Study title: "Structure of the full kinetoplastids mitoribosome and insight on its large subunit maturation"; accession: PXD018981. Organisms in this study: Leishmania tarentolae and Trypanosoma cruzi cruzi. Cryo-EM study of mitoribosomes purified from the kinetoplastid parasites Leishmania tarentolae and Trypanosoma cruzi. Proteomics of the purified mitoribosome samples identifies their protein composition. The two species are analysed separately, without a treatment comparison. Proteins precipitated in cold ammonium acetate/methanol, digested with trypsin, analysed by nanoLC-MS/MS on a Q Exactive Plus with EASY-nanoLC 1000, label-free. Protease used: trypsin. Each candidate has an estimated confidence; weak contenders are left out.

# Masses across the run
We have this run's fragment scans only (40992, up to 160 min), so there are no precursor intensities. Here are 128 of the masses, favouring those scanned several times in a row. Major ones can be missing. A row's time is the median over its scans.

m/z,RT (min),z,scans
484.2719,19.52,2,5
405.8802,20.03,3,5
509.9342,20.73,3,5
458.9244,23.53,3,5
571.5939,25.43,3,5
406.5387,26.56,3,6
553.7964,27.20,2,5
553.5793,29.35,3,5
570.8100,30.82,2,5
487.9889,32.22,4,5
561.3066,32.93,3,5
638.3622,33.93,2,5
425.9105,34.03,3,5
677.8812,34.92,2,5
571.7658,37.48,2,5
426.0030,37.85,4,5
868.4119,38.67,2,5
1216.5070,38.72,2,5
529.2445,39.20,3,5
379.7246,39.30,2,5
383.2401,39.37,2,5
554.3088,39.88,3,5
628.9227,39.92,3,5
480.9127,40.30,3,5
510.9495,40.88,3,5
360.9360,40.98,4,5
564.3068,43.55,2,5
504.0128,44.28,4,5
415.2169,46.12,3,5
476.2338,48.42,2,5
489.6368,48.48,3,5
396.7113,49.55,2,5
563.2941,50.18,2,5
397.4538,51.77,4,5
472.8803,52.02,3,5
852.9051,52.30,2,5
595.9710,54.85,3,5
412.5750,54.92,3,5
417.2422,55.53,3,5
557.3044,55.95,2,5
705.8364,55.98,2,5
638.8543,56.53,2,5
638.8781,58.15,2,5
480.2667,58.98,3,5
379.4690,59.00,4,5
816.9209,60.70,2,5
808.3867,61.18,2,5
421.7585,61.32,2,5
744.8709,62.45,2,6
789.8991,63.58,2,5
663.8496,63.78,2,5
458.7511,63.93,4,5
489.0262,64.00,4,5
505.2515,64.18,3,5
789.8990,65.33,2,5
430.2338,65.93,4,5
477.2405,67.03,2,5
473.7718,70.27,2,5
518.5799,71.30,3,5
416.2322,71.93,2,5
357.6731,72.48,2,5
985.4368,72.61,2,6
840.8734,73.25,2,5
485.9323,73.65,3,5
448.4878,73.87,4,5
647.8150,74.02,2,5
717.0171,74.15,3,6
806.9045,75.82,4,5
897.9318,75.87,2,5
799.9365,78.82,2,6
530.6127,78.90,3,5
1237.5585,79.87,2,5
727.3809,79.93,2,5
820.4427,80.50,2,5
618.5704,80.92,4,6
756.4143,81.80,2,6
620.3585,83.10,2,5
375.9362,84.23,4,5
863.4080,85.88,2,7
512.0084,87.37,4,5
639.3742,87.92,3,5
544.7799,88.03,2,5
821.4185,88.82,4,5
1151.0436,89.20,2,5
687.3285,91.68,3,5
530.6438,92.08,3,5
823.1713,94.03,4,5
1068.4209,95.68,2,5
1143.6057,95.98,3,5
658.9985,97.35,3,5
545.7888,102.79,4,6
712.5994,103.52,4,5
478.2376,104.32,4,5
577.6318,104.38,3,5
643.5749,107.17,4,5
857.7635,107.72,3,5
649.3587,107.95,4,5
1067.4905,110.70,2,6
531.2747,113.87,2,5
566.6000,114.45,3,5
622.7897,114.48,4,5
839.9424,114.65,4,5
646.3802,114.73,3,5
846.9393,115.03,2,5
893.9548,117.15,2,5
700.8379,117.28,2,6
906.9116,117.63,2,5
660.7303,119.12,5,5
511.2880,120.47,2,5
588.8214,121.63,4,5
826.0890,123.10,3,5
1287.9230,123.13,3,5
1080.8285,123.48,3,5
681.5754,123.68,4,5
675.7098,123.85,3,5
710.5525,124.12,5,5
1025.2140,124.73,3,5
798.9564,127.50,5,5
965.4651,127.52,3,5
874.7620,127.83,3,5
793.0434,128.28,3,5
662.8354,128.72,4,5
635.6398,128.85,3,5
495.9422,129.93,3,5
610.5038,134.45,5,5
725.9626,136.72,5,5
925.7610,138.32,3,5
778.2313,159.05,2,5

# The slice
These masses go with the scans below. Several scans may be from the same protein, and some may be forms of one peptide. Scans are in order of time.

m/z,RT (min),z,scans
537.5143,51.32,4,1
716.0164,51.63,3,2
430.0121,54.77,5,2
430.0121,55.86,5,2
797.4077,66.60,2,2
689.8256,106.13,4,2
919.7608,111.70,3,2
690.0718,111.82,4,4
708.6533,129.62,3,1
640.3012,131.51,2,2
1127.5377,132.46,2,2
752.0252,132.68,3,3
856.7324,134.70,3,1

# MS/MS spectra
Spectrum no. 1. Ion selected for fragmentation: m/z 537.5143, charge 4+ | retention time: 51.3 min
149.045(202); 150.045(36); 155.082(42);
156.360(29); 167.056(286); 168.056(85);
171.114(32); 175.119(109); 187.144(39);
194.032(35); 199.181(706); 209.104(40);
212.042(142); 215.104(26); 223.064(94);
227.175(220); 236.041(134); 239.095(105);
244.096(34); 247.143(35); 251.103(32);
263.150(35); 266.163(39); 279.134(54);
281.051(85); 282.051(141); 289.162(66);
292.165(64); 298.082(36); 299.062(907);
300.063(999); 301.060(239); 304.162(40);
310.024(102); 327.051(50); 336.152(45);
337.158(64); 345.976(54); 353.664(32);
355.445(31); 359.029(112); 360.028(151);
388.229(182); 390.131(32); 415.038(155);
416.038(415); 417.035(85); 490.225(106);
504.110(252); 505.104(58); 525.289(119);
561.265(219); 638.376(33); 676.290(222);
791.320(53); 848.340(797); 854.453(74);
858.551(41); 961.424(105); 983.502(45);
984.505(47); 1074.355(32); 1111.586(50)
Candidate peptides:
- YKQDYEAHKESELHVNR isolated at M+1 (prob. 90%)
Fragment ions: 388.229 is y(3), 525.289 is y(4), 175.119 is y(1), 854.453 is y(7), 289.162 is y(2), 292.165 is b(2), 1111.586 is y(9), 984.505 is y(8) isotope, 983.502 is y(8), 263.150 is y(4)²⁺, 638.376 is y(5)

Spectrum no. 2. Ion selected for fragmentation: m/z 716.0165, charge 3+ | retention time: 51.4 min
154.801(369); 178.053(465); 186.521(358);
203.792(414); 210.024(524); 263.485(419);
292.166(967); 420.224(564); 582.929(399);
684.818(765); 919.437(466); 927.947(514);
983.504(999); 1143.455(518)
Candidate peptides:
- YKQDYEAHKESELHVNR (prob. 60%)
Fragment ions: 983.504 is y(8), 292.166 is b(2), 420.224 is b(3), 927.947 is y(15)²⁺, 919.437 is y(15)-NH3²⁺

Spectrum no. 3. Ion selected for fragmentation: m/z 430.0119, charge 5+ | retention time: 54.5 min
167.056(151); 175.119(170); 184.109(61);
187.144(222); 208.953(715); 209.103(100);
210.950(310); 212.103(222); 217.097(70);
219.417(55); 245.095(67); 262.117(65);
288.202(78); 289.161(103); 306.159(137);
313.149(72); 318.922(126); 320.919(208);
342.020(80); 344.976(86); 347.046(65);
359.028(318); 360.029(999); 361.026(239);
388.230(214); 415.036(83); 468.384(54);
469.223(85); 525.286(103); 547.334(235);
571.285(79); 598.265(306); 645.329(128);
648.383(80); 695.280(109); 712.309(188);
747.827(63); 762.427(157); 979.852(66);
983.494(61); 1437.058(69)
Candidate peptides:
- YKQDYEAHKESELHVNR (prob. 90%)
Fragment ions: 388.230 is y(3), 175.119 is y(1), 525.286 is y(4), 289.161 is y(2), 983.494 is y(8)

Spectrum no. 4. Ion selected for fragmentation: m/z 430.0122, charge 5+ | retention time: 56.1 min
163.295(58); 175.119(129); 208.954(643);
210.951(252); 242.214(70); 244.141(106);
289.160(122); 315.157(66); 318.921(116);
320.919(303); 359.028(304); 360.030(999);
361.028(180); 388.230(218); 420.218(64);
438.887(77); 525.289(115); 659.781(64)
Same precursor as scan 3, but 2 min later. Recurring here: that scan's y(1), y(2), y(3) and y(4).
Candidate peptides:
- YKQDYEAHKESELHVNR (prob. 90%)
Fragment ions: 388.230 is y(3), 175.119 is y(1), 289.160 is y(2), 525.289 is y(4), 420.218 is b(3)

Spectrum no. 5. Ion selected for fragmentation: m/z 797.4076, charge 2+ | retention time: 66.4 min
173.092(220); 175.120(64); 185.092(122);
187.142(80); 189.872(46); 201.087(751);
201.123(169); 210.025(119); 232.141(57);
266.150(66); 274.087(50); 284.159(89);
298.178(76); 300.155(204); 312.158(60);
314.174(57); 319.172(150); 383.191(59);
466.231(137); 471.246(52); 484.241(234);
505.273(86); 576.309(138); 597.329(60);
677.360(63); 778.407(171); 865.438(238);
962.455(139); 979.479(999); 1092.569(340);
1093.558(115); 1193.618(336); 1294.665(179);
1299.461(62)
Candidate peptides:
- AEVTTINSTTASVSGR (prob. 99%)
Fragment ions: 979.479 is y(10), 201.087 is b(2), 1092.569 is y(11), 1193.618 is y(12), 865.438 is y(9), 484.241 is b(5)-H2O, 173.092 is a(2), 300.155 is b(3), 1294.665 is y(13), 778.407 is y(8), 201.123 is VT internal, 319.172 is y(3), 962.455 is y(10)-NH3, 576.309 is y(6), 505.273 is y(5), 175.120 is y(1), 677.360 is y(7), 597.329 is b(6)-H2O, 383.191 is b(4)-H2O, 232.141 is y(2)

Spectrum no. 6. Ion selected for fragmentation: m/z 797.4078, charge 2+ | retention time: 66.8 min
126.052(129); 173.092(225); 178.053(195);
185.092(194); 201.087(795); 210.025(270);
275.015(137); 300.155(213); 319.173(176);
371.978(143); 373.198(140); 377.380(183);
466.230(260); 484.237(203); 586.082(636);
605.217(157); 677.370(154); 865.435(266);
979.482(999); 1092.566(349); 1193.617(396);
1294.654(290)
Same precursor as scan 5 and at about the same time. Recurring here: that scan's b(3), y(3), y(7), y(9), y(10), y(11), y(12) and y(13).
Candidate peptides:
- AEVTTINSTTASVSGR (prob. 99%)
Fragment ions: 979.482 is y(10), 201.087 is b(2), 1193.617 is y(12), 1092.566 is y(11), 1294.654 is y(13), 865.435 is y(9), 173.092 is a(2), 300.155 is b(3), 484.237 is b(5)-H2O, 319.173 is y(3), 677.370 is y(7)

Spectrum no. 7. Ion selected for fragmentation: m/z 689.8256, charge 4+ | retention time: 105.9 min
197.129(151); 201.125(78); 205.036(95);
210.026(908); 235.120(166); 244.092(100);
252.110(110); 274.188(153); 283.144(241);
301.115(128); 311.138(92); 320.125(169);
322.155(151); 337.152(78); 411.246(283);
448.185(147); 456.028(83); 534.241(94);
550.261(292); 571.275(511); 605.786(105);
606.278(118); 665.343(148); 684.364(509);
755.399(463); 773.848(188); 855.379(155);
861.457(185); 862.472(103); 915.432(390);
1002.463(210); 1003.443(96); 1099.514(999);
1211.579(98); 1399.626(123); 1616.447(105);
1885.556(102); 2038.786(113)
Candidate peptides:
- VPHNGKDIWYFGDQPSC[Carbamidomethyl]ALC[Carbamidomethyl]HVR (prob. 99%)
Fragment ions: 1099.514 is y(9), 571.275 is y(4), 684.364 is y(5), 755.399 is y(6), 915.432 is y(7), 550.261 is y(9)²⁺, 411.246 is y(3), 283.144 is YF-CO internal, 1002.463 is y(8), 773.848 is y(13)²⁺, 861.457 is b(8), 320.125 is FGD internal, 235.120 is PH internal, 855.379 is y(14)²⁺, 274.188 is y(2), 197.129 is b(2), 448.185 is FGDQ internal, 301.115 is GDQ internal, 1399.626 is y(12), 252.110 is HN internal, 244.092 is DQ internal, 311.138 is YF internal

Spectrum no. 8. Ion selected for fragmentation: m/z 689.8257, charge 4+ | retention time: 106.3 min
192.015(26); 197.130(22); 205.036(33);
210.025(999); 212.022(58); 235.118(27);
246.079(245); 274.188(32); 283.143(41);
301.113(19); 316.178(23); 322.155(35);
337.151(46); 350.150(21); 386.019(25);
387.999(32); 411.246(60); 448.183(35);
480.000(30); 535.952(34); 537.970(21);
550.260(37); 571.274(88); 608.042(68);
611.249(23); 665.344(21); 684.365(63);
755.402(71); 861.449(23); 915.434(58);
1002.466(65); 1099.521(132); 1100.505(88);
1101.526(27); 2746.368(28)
The same precursor as scan 7 and at about the same time. Shared peaks include that scan's y(3), y(4), y(5), y(6), y(7), y(8), y(9) and y(9)²⁺.
Candidate peptides:
- VPHNGKDIWYFGDQPSC[Carbamidomethyl]ALC[Carbamidomethyl]HVR (prob. 90%)
Fragment ions: 1099.521 is y(9), 571.274 is y(4), 755.402 is y(6), 1002.466 is y(8), 684.365 is y(5), 411.246 is y(3), 915.434 is y(7), 550.260 is y(9)²⁺, 448.183 is FGDQ internal, 274.188 is y(2), 316.178 is b(3)-H2O, 197.130 is b(2)

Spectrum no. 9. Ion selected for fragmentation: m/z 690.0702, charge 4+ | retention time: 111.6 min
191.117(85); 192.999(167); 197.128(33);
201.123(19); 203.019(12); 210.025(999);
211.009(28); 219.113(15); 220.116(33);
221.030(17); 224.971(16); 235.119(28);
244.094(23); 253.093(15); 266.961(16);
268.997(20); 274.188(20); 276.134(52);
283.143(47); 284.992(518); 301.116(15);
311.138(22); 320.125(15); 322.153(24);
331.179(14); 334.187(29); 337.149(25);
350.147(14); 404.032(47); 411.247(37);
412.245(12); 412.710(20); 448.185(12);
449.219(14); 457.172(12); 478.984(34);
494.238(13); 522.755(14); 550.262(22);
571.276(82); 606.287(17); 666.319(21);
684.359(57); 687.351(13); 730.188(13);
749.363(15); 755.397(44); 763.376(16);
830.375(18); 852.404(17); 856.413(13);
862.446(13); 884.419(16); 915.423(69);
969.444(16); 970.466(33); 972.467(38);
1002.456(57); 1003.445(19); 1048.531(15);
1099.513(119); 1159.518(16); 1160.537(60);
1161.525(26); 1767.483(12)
Against scan 8, this peptide measures about 0.98 Da heavier. The peaks in common include scan 8's y(3), y(4), y(5), y(6), y(7), y(8), y(9) and y(9)²⁺.
Candidate peptides:
- VPHN[Deamidated]GKDIWYFGDQPSC[Carbamidomethyl]ALC[Carbamidomethyl]HVR (prob. 95%)
Fragment ions: 1099.513 is y(9), 571.276 is y(4), 915.423 is y(7), 1002.456 is y(8), 684.359 is y(5), 755.397 is y(6), 411.247 is y(3), 197.128 is b(2), 334.187 is b(3), 550.262 is y(9)²⁺, 274.188 is y(2), 606.287 is b(10)²⁺, 749.363 is b(7), 1048.531 is b(9), 449.219 is b(4), 862.446 is b(8)

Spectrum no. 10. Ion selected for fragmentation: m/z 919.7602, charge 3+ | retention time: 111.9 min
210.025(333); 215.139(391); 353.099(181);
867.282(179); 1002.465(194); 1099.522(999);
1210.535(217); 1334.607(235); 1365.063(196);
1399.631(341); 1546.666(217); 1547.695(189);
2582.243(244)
Relative to scan 7, the neutral mass is about 0.99 Da heavier. The peaks in common include that scan's y(8), y(9) and y(12).
Candidate peptides:
- VPHN[Deamidated]GKDIWYFGDQPSC[Carbamidomethyl]ALC[Carbamidomethyl]HVR (prob. 60%)
Fragment ions: 1099.522 is y(9), 1399.631 is y(12), 1210.535 is y(10)-NH3, 1546.666 is y(13), 1002.465 is y(8)

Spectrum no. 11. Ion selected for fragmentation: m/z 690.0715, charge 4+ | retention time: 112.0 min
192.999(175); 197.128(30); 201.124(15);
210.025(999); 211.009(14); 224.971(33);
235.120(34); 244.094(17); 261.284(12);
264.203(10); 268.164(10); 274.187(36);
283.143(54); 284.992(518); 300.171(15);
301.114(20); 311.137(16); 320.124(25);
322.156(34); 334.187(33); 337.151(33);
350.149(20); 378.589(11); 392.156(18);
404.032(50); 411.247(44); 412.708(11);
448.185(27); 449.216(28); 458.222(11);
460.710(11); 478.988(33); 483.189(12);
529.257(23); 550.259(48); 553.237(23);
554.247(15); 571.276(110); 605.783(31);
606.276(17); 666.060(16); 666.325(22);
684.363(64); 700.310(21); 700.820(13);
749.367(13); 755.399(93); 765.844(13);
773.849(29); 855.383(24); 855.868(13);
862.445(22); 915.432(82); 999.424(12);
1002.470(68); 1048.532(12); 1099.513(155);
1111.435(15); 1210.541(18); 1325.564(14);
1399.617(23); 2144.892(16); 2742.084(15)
The same precursor as scan 9 and at about the same time. Recurring here: that scan's y(3), y(4), y(5), y(6), y(7), y(8), y(9) and y(9)²⁺.
Candidate peptides:
- VPHN[Deamidated]GKDIWYFGDQPSC[Carbamidomethyl]ALC[Carbamidomethyl]HVR (prob. 98%)
Fragment ions: 1099.513 is y(9), 571.276 is y(4), 755.399 is y(6), 915.432 is y(7), 1002.470 is y(8), 684.363 is y(5), 550.259 is y(9)²⁺, 411.247 is y(3), 274.187 is y(2), 334.187 is b(3), 605.783 is y(10)-NH3²⁺, 197.128 is b(2), 773.849 is y(13)²⁺, 449.216 is b(4), 448.185 is FGDQ internal, 320.124 is FGD internal, 855.383 is y(14)²⁺, 1399.617 is y(12), 862.445 is b(8), 700.310 is y(12)²⁺, 301.114 is GDQ internal, 350.149 is PHN[Deamidated] internal, 1210.541 is y(10)-NH3, 554.247 is y(4)-NH3, 1325.564 is y(11)-NH3, 765.844 is b(13)²⁺, 749.367 is b(7), 483.189 is YFGD internal, 1048.532 is b(9), 458.222 is y(7)²⁺

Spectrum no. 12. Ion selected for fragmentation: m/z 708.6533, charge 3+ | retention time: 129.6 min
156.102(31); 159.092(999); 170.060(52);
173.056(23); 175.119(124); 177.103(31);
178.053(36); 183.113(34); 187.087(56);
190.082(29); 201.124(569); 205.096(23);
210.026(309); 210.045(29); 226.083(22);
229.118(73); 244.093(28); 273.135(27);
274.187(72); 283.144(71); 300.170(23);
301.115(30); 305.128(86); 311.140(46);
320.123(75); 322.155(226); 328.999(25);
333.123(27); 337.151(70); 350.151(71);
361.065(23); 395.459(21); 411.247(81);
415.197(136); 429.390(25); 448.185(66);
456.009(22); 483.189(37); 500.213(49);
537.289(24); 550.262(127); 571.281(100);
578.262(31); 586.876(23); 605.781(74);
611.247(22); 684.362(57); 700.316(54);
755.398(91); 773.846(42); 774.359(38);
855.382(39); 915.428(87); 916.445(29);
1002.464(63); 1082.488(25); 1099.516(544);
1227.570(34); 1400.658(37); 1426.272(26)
Against scan 7, this peptide measures about 632.34 Da lighter. Recurring here: scan 7's y(5), y(6), y(7), y(8), y(9), y(9)²⁺, y(13)²⁺ and y(14)²⁺. Shifted by that mass: scan 7's b(8) to 229.118 (b(2) here).
Candidate peptides:
- DIWYFGDQPSC[Carbamidomethyl]ALC[Carbamidomethyl]HVR (prob. 99%)
Fragment ions: 159.092 is W immonium, 201.124 is a(2), 1099.516 is y(9), 322.155 is WY-CO internal, 415.197 is b(3), 550.262 is y(9)²⁺, 175.119 is y(1), 571.281 is y(4), 755.398 is y(6), 915.428 is y(7), 411.247 is y(3), 320.123 is FGD internal, 605.781 is y(10)-NH3²⁺, 229.118 is b(2), 274.187 is y(2), 283.144 is YF-CO internal, 350.151 is WY internal, 448.185 is FGDQ internal, 1002.464 is y(8), 684.362 is y(5), 700.316 is y(12)²⁺, 311.140 is YF internal, 773.846 is y(13)²⁺, 855.382 is y(14)²⁺, 483.189 is YFGD internal, 1227.570 is y(10), 578.262 is b(4), 177.103 is FG-CO internal, 301.115 is GDQ internal, 244.093 is DQ internal, 1082.488 is y(9)-NH3, 300.170 is IW internal, 205.096 is FG internal, 173.056 is GD internal

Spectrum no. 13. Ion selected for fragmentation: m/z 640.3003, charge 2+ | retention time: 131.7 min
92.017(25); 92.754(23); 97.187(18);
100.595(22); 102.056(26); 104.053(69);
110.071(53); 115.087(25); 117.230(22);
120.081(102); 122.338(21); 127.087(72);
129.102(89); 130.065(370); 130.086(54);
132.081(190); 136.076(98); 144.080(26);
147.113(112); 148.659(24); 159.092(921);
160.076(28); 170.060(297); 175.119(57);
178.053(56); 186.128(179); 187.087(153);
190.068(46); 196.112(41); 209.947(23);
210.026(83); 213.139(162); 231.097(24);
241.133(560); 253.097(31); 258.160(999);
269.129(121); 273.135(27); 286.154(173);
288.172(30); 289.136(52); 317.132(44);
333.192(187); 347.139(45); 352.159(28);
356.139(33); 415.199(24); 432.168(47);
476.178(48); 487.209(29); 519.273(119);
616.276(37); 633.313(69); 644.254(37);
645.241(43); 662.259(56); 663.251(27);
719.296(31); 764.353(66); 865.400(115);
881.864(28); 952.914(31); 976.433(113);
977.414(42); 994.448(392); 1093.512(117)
Candidate peptides:
- WVETMNWWK (prob. 99%)
Fragment ions: 258.160 is a(2), 159.092 is W immonium, 994.448 is y(7), 333.192 is y(2), 286.154 is b(2), 519.273 is y(3), 1093.512 is y(8), 865.400 is y(6), 976.433 is y(7)-H2O, 147.113 is y(1), 129.102 is y(1)-H2O, 104.053 is M immonium, 633.313 is y(4), 764.353 is y(5), 130.086 is y(1)-NH3, 476.178 is ETMN internal, 432.168 is MNW internal, 347.139 is TMN internal, 977.414 is y(7)-NH3, 487.209 is NWW internal, 102.056 is E immonium, 415.199 is b(3), 231.097 is ET internal

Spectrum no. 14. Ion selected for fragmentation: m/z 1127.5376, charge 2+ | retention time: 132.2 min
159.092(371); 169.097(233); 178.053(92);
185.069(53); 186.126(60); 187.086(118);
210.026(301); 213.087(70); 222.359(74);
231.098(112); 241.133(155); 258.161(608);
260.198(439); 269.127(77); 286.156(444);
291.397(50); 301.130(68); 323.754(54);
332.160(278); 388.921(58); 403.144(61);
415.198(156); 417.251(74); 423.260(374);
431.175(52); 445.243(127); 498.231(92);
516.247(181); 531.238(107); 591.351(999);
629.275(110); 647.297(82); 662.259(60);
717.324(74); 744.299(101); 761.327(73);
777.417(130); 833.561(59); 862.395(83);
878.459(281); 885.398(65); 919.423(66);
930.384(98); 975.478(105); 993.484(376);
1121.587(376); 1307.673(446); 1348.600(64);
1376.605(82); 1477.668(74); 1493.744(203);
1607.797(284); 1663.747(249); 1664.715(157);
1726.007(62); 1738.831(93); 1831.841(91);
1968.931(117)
Relative to scan 13, the neutral mass is about 974.47 Da heavier. The peaks in common include that scan's b(2) and b(3). Moved by the same mass: scan 13's y(1) to 1121.587 (y(10) here), y(2) to 1307.673 (y(11) here), y(3) to 1493.744 (y(12) here), y(4) to 1607.797 (y(13) here), y(5) to 1738.831 (y(14) here).
Candidate peptides:
- WVETMNWWKDTGEPAYLK (prob. 99%)
Fragment ions: 591.351 is y(5), 258.161 is a(2), 1307.673 is y(11), 286.156 is b(2), 260.198 is y(2), 1121.587 is y(10), 993.484 is y(9), 423.260 is y(3), 159.092 is W immonium, 1607.797 is y(13), 878.459 is y(8), 332.160 is PAY internal, 1663.747 is b(13), 169.097 is PA internal, 1493.744 is y(12), 516.247 is b(4), 415.198 is b(3), 777.417 is y(7), 445.243 is PAYL internal, 1968.931 is y(16), 231.098 is ET internal, 629.275 is b(5)-H2O, 975.478 is y(9)-H2O, 744.299 is b(6)-NH3, 930.384 is b(7)-NH3, 1738.831 is y(14), 498.231 is b(4)-H2O, 1831.841 is b(15), 1376.605 is b(10), 647.297 is b(5), 1477.668 is b(11), 761.327 is b(6), 213.087 is ET-H2O internal, 301.130 is NW internal

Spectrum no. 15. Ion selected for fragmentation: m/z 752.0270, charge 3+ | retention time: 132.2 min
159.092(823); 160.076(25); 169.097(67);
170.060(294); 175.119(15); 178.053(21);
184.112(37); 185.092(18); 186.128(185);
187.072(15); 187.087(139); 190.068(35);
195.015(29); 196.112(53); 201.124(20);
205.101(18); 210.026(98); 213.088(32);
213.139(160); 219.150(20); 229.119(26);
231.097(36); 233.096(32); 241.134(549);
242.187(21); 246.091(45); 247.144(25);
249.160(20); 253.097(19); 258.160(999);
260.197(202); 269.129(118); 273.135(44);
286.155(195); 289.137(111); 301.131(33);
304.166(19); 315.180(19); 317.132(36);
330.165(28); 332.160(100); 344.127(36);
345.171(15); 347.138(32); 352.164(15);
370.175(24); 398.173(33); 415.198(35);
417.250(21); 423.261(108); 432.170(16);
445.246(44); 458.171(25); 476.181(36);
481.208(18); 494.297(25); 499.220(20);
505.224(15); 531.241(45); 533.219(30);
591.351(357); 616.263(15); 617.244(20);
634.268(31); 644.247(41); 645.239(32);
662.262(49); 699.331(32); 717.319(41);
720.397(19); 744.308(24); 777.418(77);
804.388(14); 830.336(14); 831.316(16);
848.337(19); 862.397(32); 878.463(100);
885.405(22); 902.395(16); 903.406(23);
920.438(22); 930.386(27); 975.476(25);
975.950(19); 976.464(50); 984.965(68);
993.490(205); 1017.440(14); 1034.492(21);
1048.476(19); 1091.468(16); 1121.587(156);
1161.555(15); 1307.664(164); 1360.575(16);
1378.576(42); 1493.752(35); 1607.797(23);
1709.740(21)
The same neutral mass as scan 14, at another charge and at about the same time. Shared peaks include scan 14's y(5), y(7), y(8), y(9), y(10), y(11), y(12) and y(13).
Candidate peptides:
- WVETMNWWKDTGEPAYLK (prob. 99%)
Fragment ions: 258.160 is a(2), 159.092 is W immonium, 591.351 is y(5), 993.490 is y(9), 260.197 is y(2), 286.155 is b(2), 1307.664 is y(11), 1121.587 is y(10), 423.261 is y(3), 332.160 is PAY internal, 878.463 is y(8), 777.418 is y(7), 984.965 is y(16)²⁺, 169.097 is PA internal, 976.464 is y(9)-NH3, 246.091 is MN internal, 273.135 is NW-CO internal, 445.246 is PAYL internal, 231.097 is ET internal, 476.181 is ETMN internal, 415.198 is b(3), 1493.752 is y(12), 301.131 is NW internal, 347.138 is TMN internal, 213.088 is ET-H2O internal, 233.096 is TM internal, 533.219 is TMNW internal, 330.165 is VET internal, 930.386 is b(7)-NH3, 229.119 is VE internal, 975.476 is y(9)-H2O, 494.297 is y(4), 744.308 is b(6)-NH3, 1607.797 is y(13), 920.438 is y(15)²⁺, 1034.492 is y(17)²⁺, 242.187 is y(2)-H2O, 201.124 is VE-CO internal, 315.180 is WK internal, 720.397 is y(6), 975.950 is y(16)-H2O²⁺, 205.101 is TM-CO internal, 432.170 is MNW internal, 187.072 is GE internal

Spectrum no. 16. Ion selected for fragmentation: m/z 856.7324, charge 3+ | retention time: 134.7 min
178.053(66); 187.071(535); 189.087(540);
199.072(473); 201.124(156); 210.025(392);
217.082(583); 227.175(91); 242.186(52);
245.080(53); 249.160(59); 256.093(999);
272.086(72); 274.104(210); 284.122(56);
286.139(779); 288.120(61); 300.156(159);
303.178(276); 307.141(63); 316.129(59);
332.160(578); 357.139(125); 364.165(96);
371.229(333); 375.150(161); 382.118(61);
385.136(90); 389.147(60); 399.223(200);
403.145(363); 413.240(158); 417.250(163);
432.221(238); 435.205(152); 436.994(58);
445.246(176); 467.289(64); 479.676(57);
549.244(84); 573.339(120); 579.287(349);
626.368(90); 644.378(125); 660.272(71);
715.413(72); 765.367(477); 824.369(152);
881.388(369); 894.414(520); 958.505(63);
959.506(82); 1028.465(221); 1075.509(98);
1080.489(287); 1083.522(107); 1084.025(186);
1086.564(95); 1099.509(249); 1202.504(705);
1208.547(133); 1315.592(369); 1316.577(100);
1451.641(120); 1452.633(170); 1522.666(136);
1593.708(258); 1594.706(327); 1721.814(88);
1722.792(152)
Candidate peptides:
- DTGEPAYLKAANEQWEWFEQR (prob. 99%)
Fragment ions: 256.093 is b(3)-H2O, 217.082 is b(2), 332.160 is PAY internal, 189.087 is a(2), 187.071 is GE internal, 894.414 is y(6), 765.367 is y(5), 199.072 is b(2)-H2O, 403.145 is b(4), 579.287 is y(4), 1594.706 is y(12) isotope, 1080.489 is y(7), 303.178 is y(2), 1593.708 is y(12), 432.221 is y(3), 274.104 is b(3), 1084.025 is y(17)²⁺ isotope, 445.246 is PAYL internal, 1452.633 is y(10) isotope, 375.150 is a(4), 1522.666 is y(11), 1208.547 is y(8), 644.378 is PAYLKA internal, 573.339 is PAYLK internal, 1451.641 is y(10), 1083.522 is y(17)²⁺, 385.136 is b(4)-H2O, 1721.814 is y(13), 288.120 is TGE internal, 316.129 is WE internal, 284.122 is GEP internal, 242.186 is LK internal

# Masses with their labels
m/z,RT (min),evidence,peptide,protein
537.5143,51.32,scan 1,YKQDYEAHKESELHVNR isolated at M+1,C2H2-type domain-containing protein (A0A640KKP7)
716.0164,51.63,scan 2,YKQDYEAHKESELHVNR (uncertain),"C2H2-type domain-containing protein (A0A640KKP7), if the peptide is right"
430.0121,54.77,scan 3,YKQDYEAHKESELHVNR,C2H2-type domain-containing protein (A0A640KKP7)
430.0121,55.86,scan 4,YKQDYEAHKESELHVNR,C2H2-type domain-containing protein (A0A640KKP7)
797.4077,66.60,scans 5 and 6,AEVTTINSTTASVSGR,C2H2-type domain-containing protein (A0A640KKP7)
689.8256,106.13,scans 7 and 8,VPHNGKDIWYFGDQPSC[Carbamidomethyl]ALC[Carbamidomethyl]HVR,C2H2-type domain-containing protein (A0A640KKP7)
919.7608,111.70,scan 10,VPHN[Deamidated]GKDIWYFGDQPSC[Carbamidomethyl]ALC[Carbamidomethyl]HVR (uncertain),"C2H2-type domain-containing protein (A0A640KKP7), if the peptide is right"
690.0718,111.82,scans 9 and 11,VPHN[Deamidated]GKDIWYFGDQPSC[Carbamidomethyl]ALC[Carbamidomethyl]HVR,C2H2-type domain-containing protein (A0A640KKP7)
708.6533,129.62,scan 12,DIWYFGDQPSC[Carbamidomethyl]ALC[Carbamidomethyl]HVR,C2H2-type domain-containing protein (A0A640KKP7)
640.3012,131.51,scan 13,WVETMNWWK,C2H2-type domain-containing protein (A0A640KKP7)
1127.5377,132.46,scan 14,WVETMNWWKDTGEPAYLK,C2H2-type domain-containing protein (A0A640KKP7)
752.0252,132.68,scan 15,WVETMNWWKDTGEPAYLK,C2H2-type domain-containing protein (A0A640KKP7)
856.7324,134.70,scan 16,DTGEPAYLKAANEQWEWFEQR,C2H2-type domain-containing protein (A0A640KKP7)

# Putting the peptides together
- Scans 1, 3, 4, 5, 6, 7, 8, 9, 11, 12, 13, 14, 15 and 16: 7 peptides of C2H2-type domain-containing protein (LtaPh_2903700, A0A640KKP7). These scans cover residues 10-25, 43-65, 68-84 and 87-116 of its 174 residues. Scans 2 and 10 may belong here too.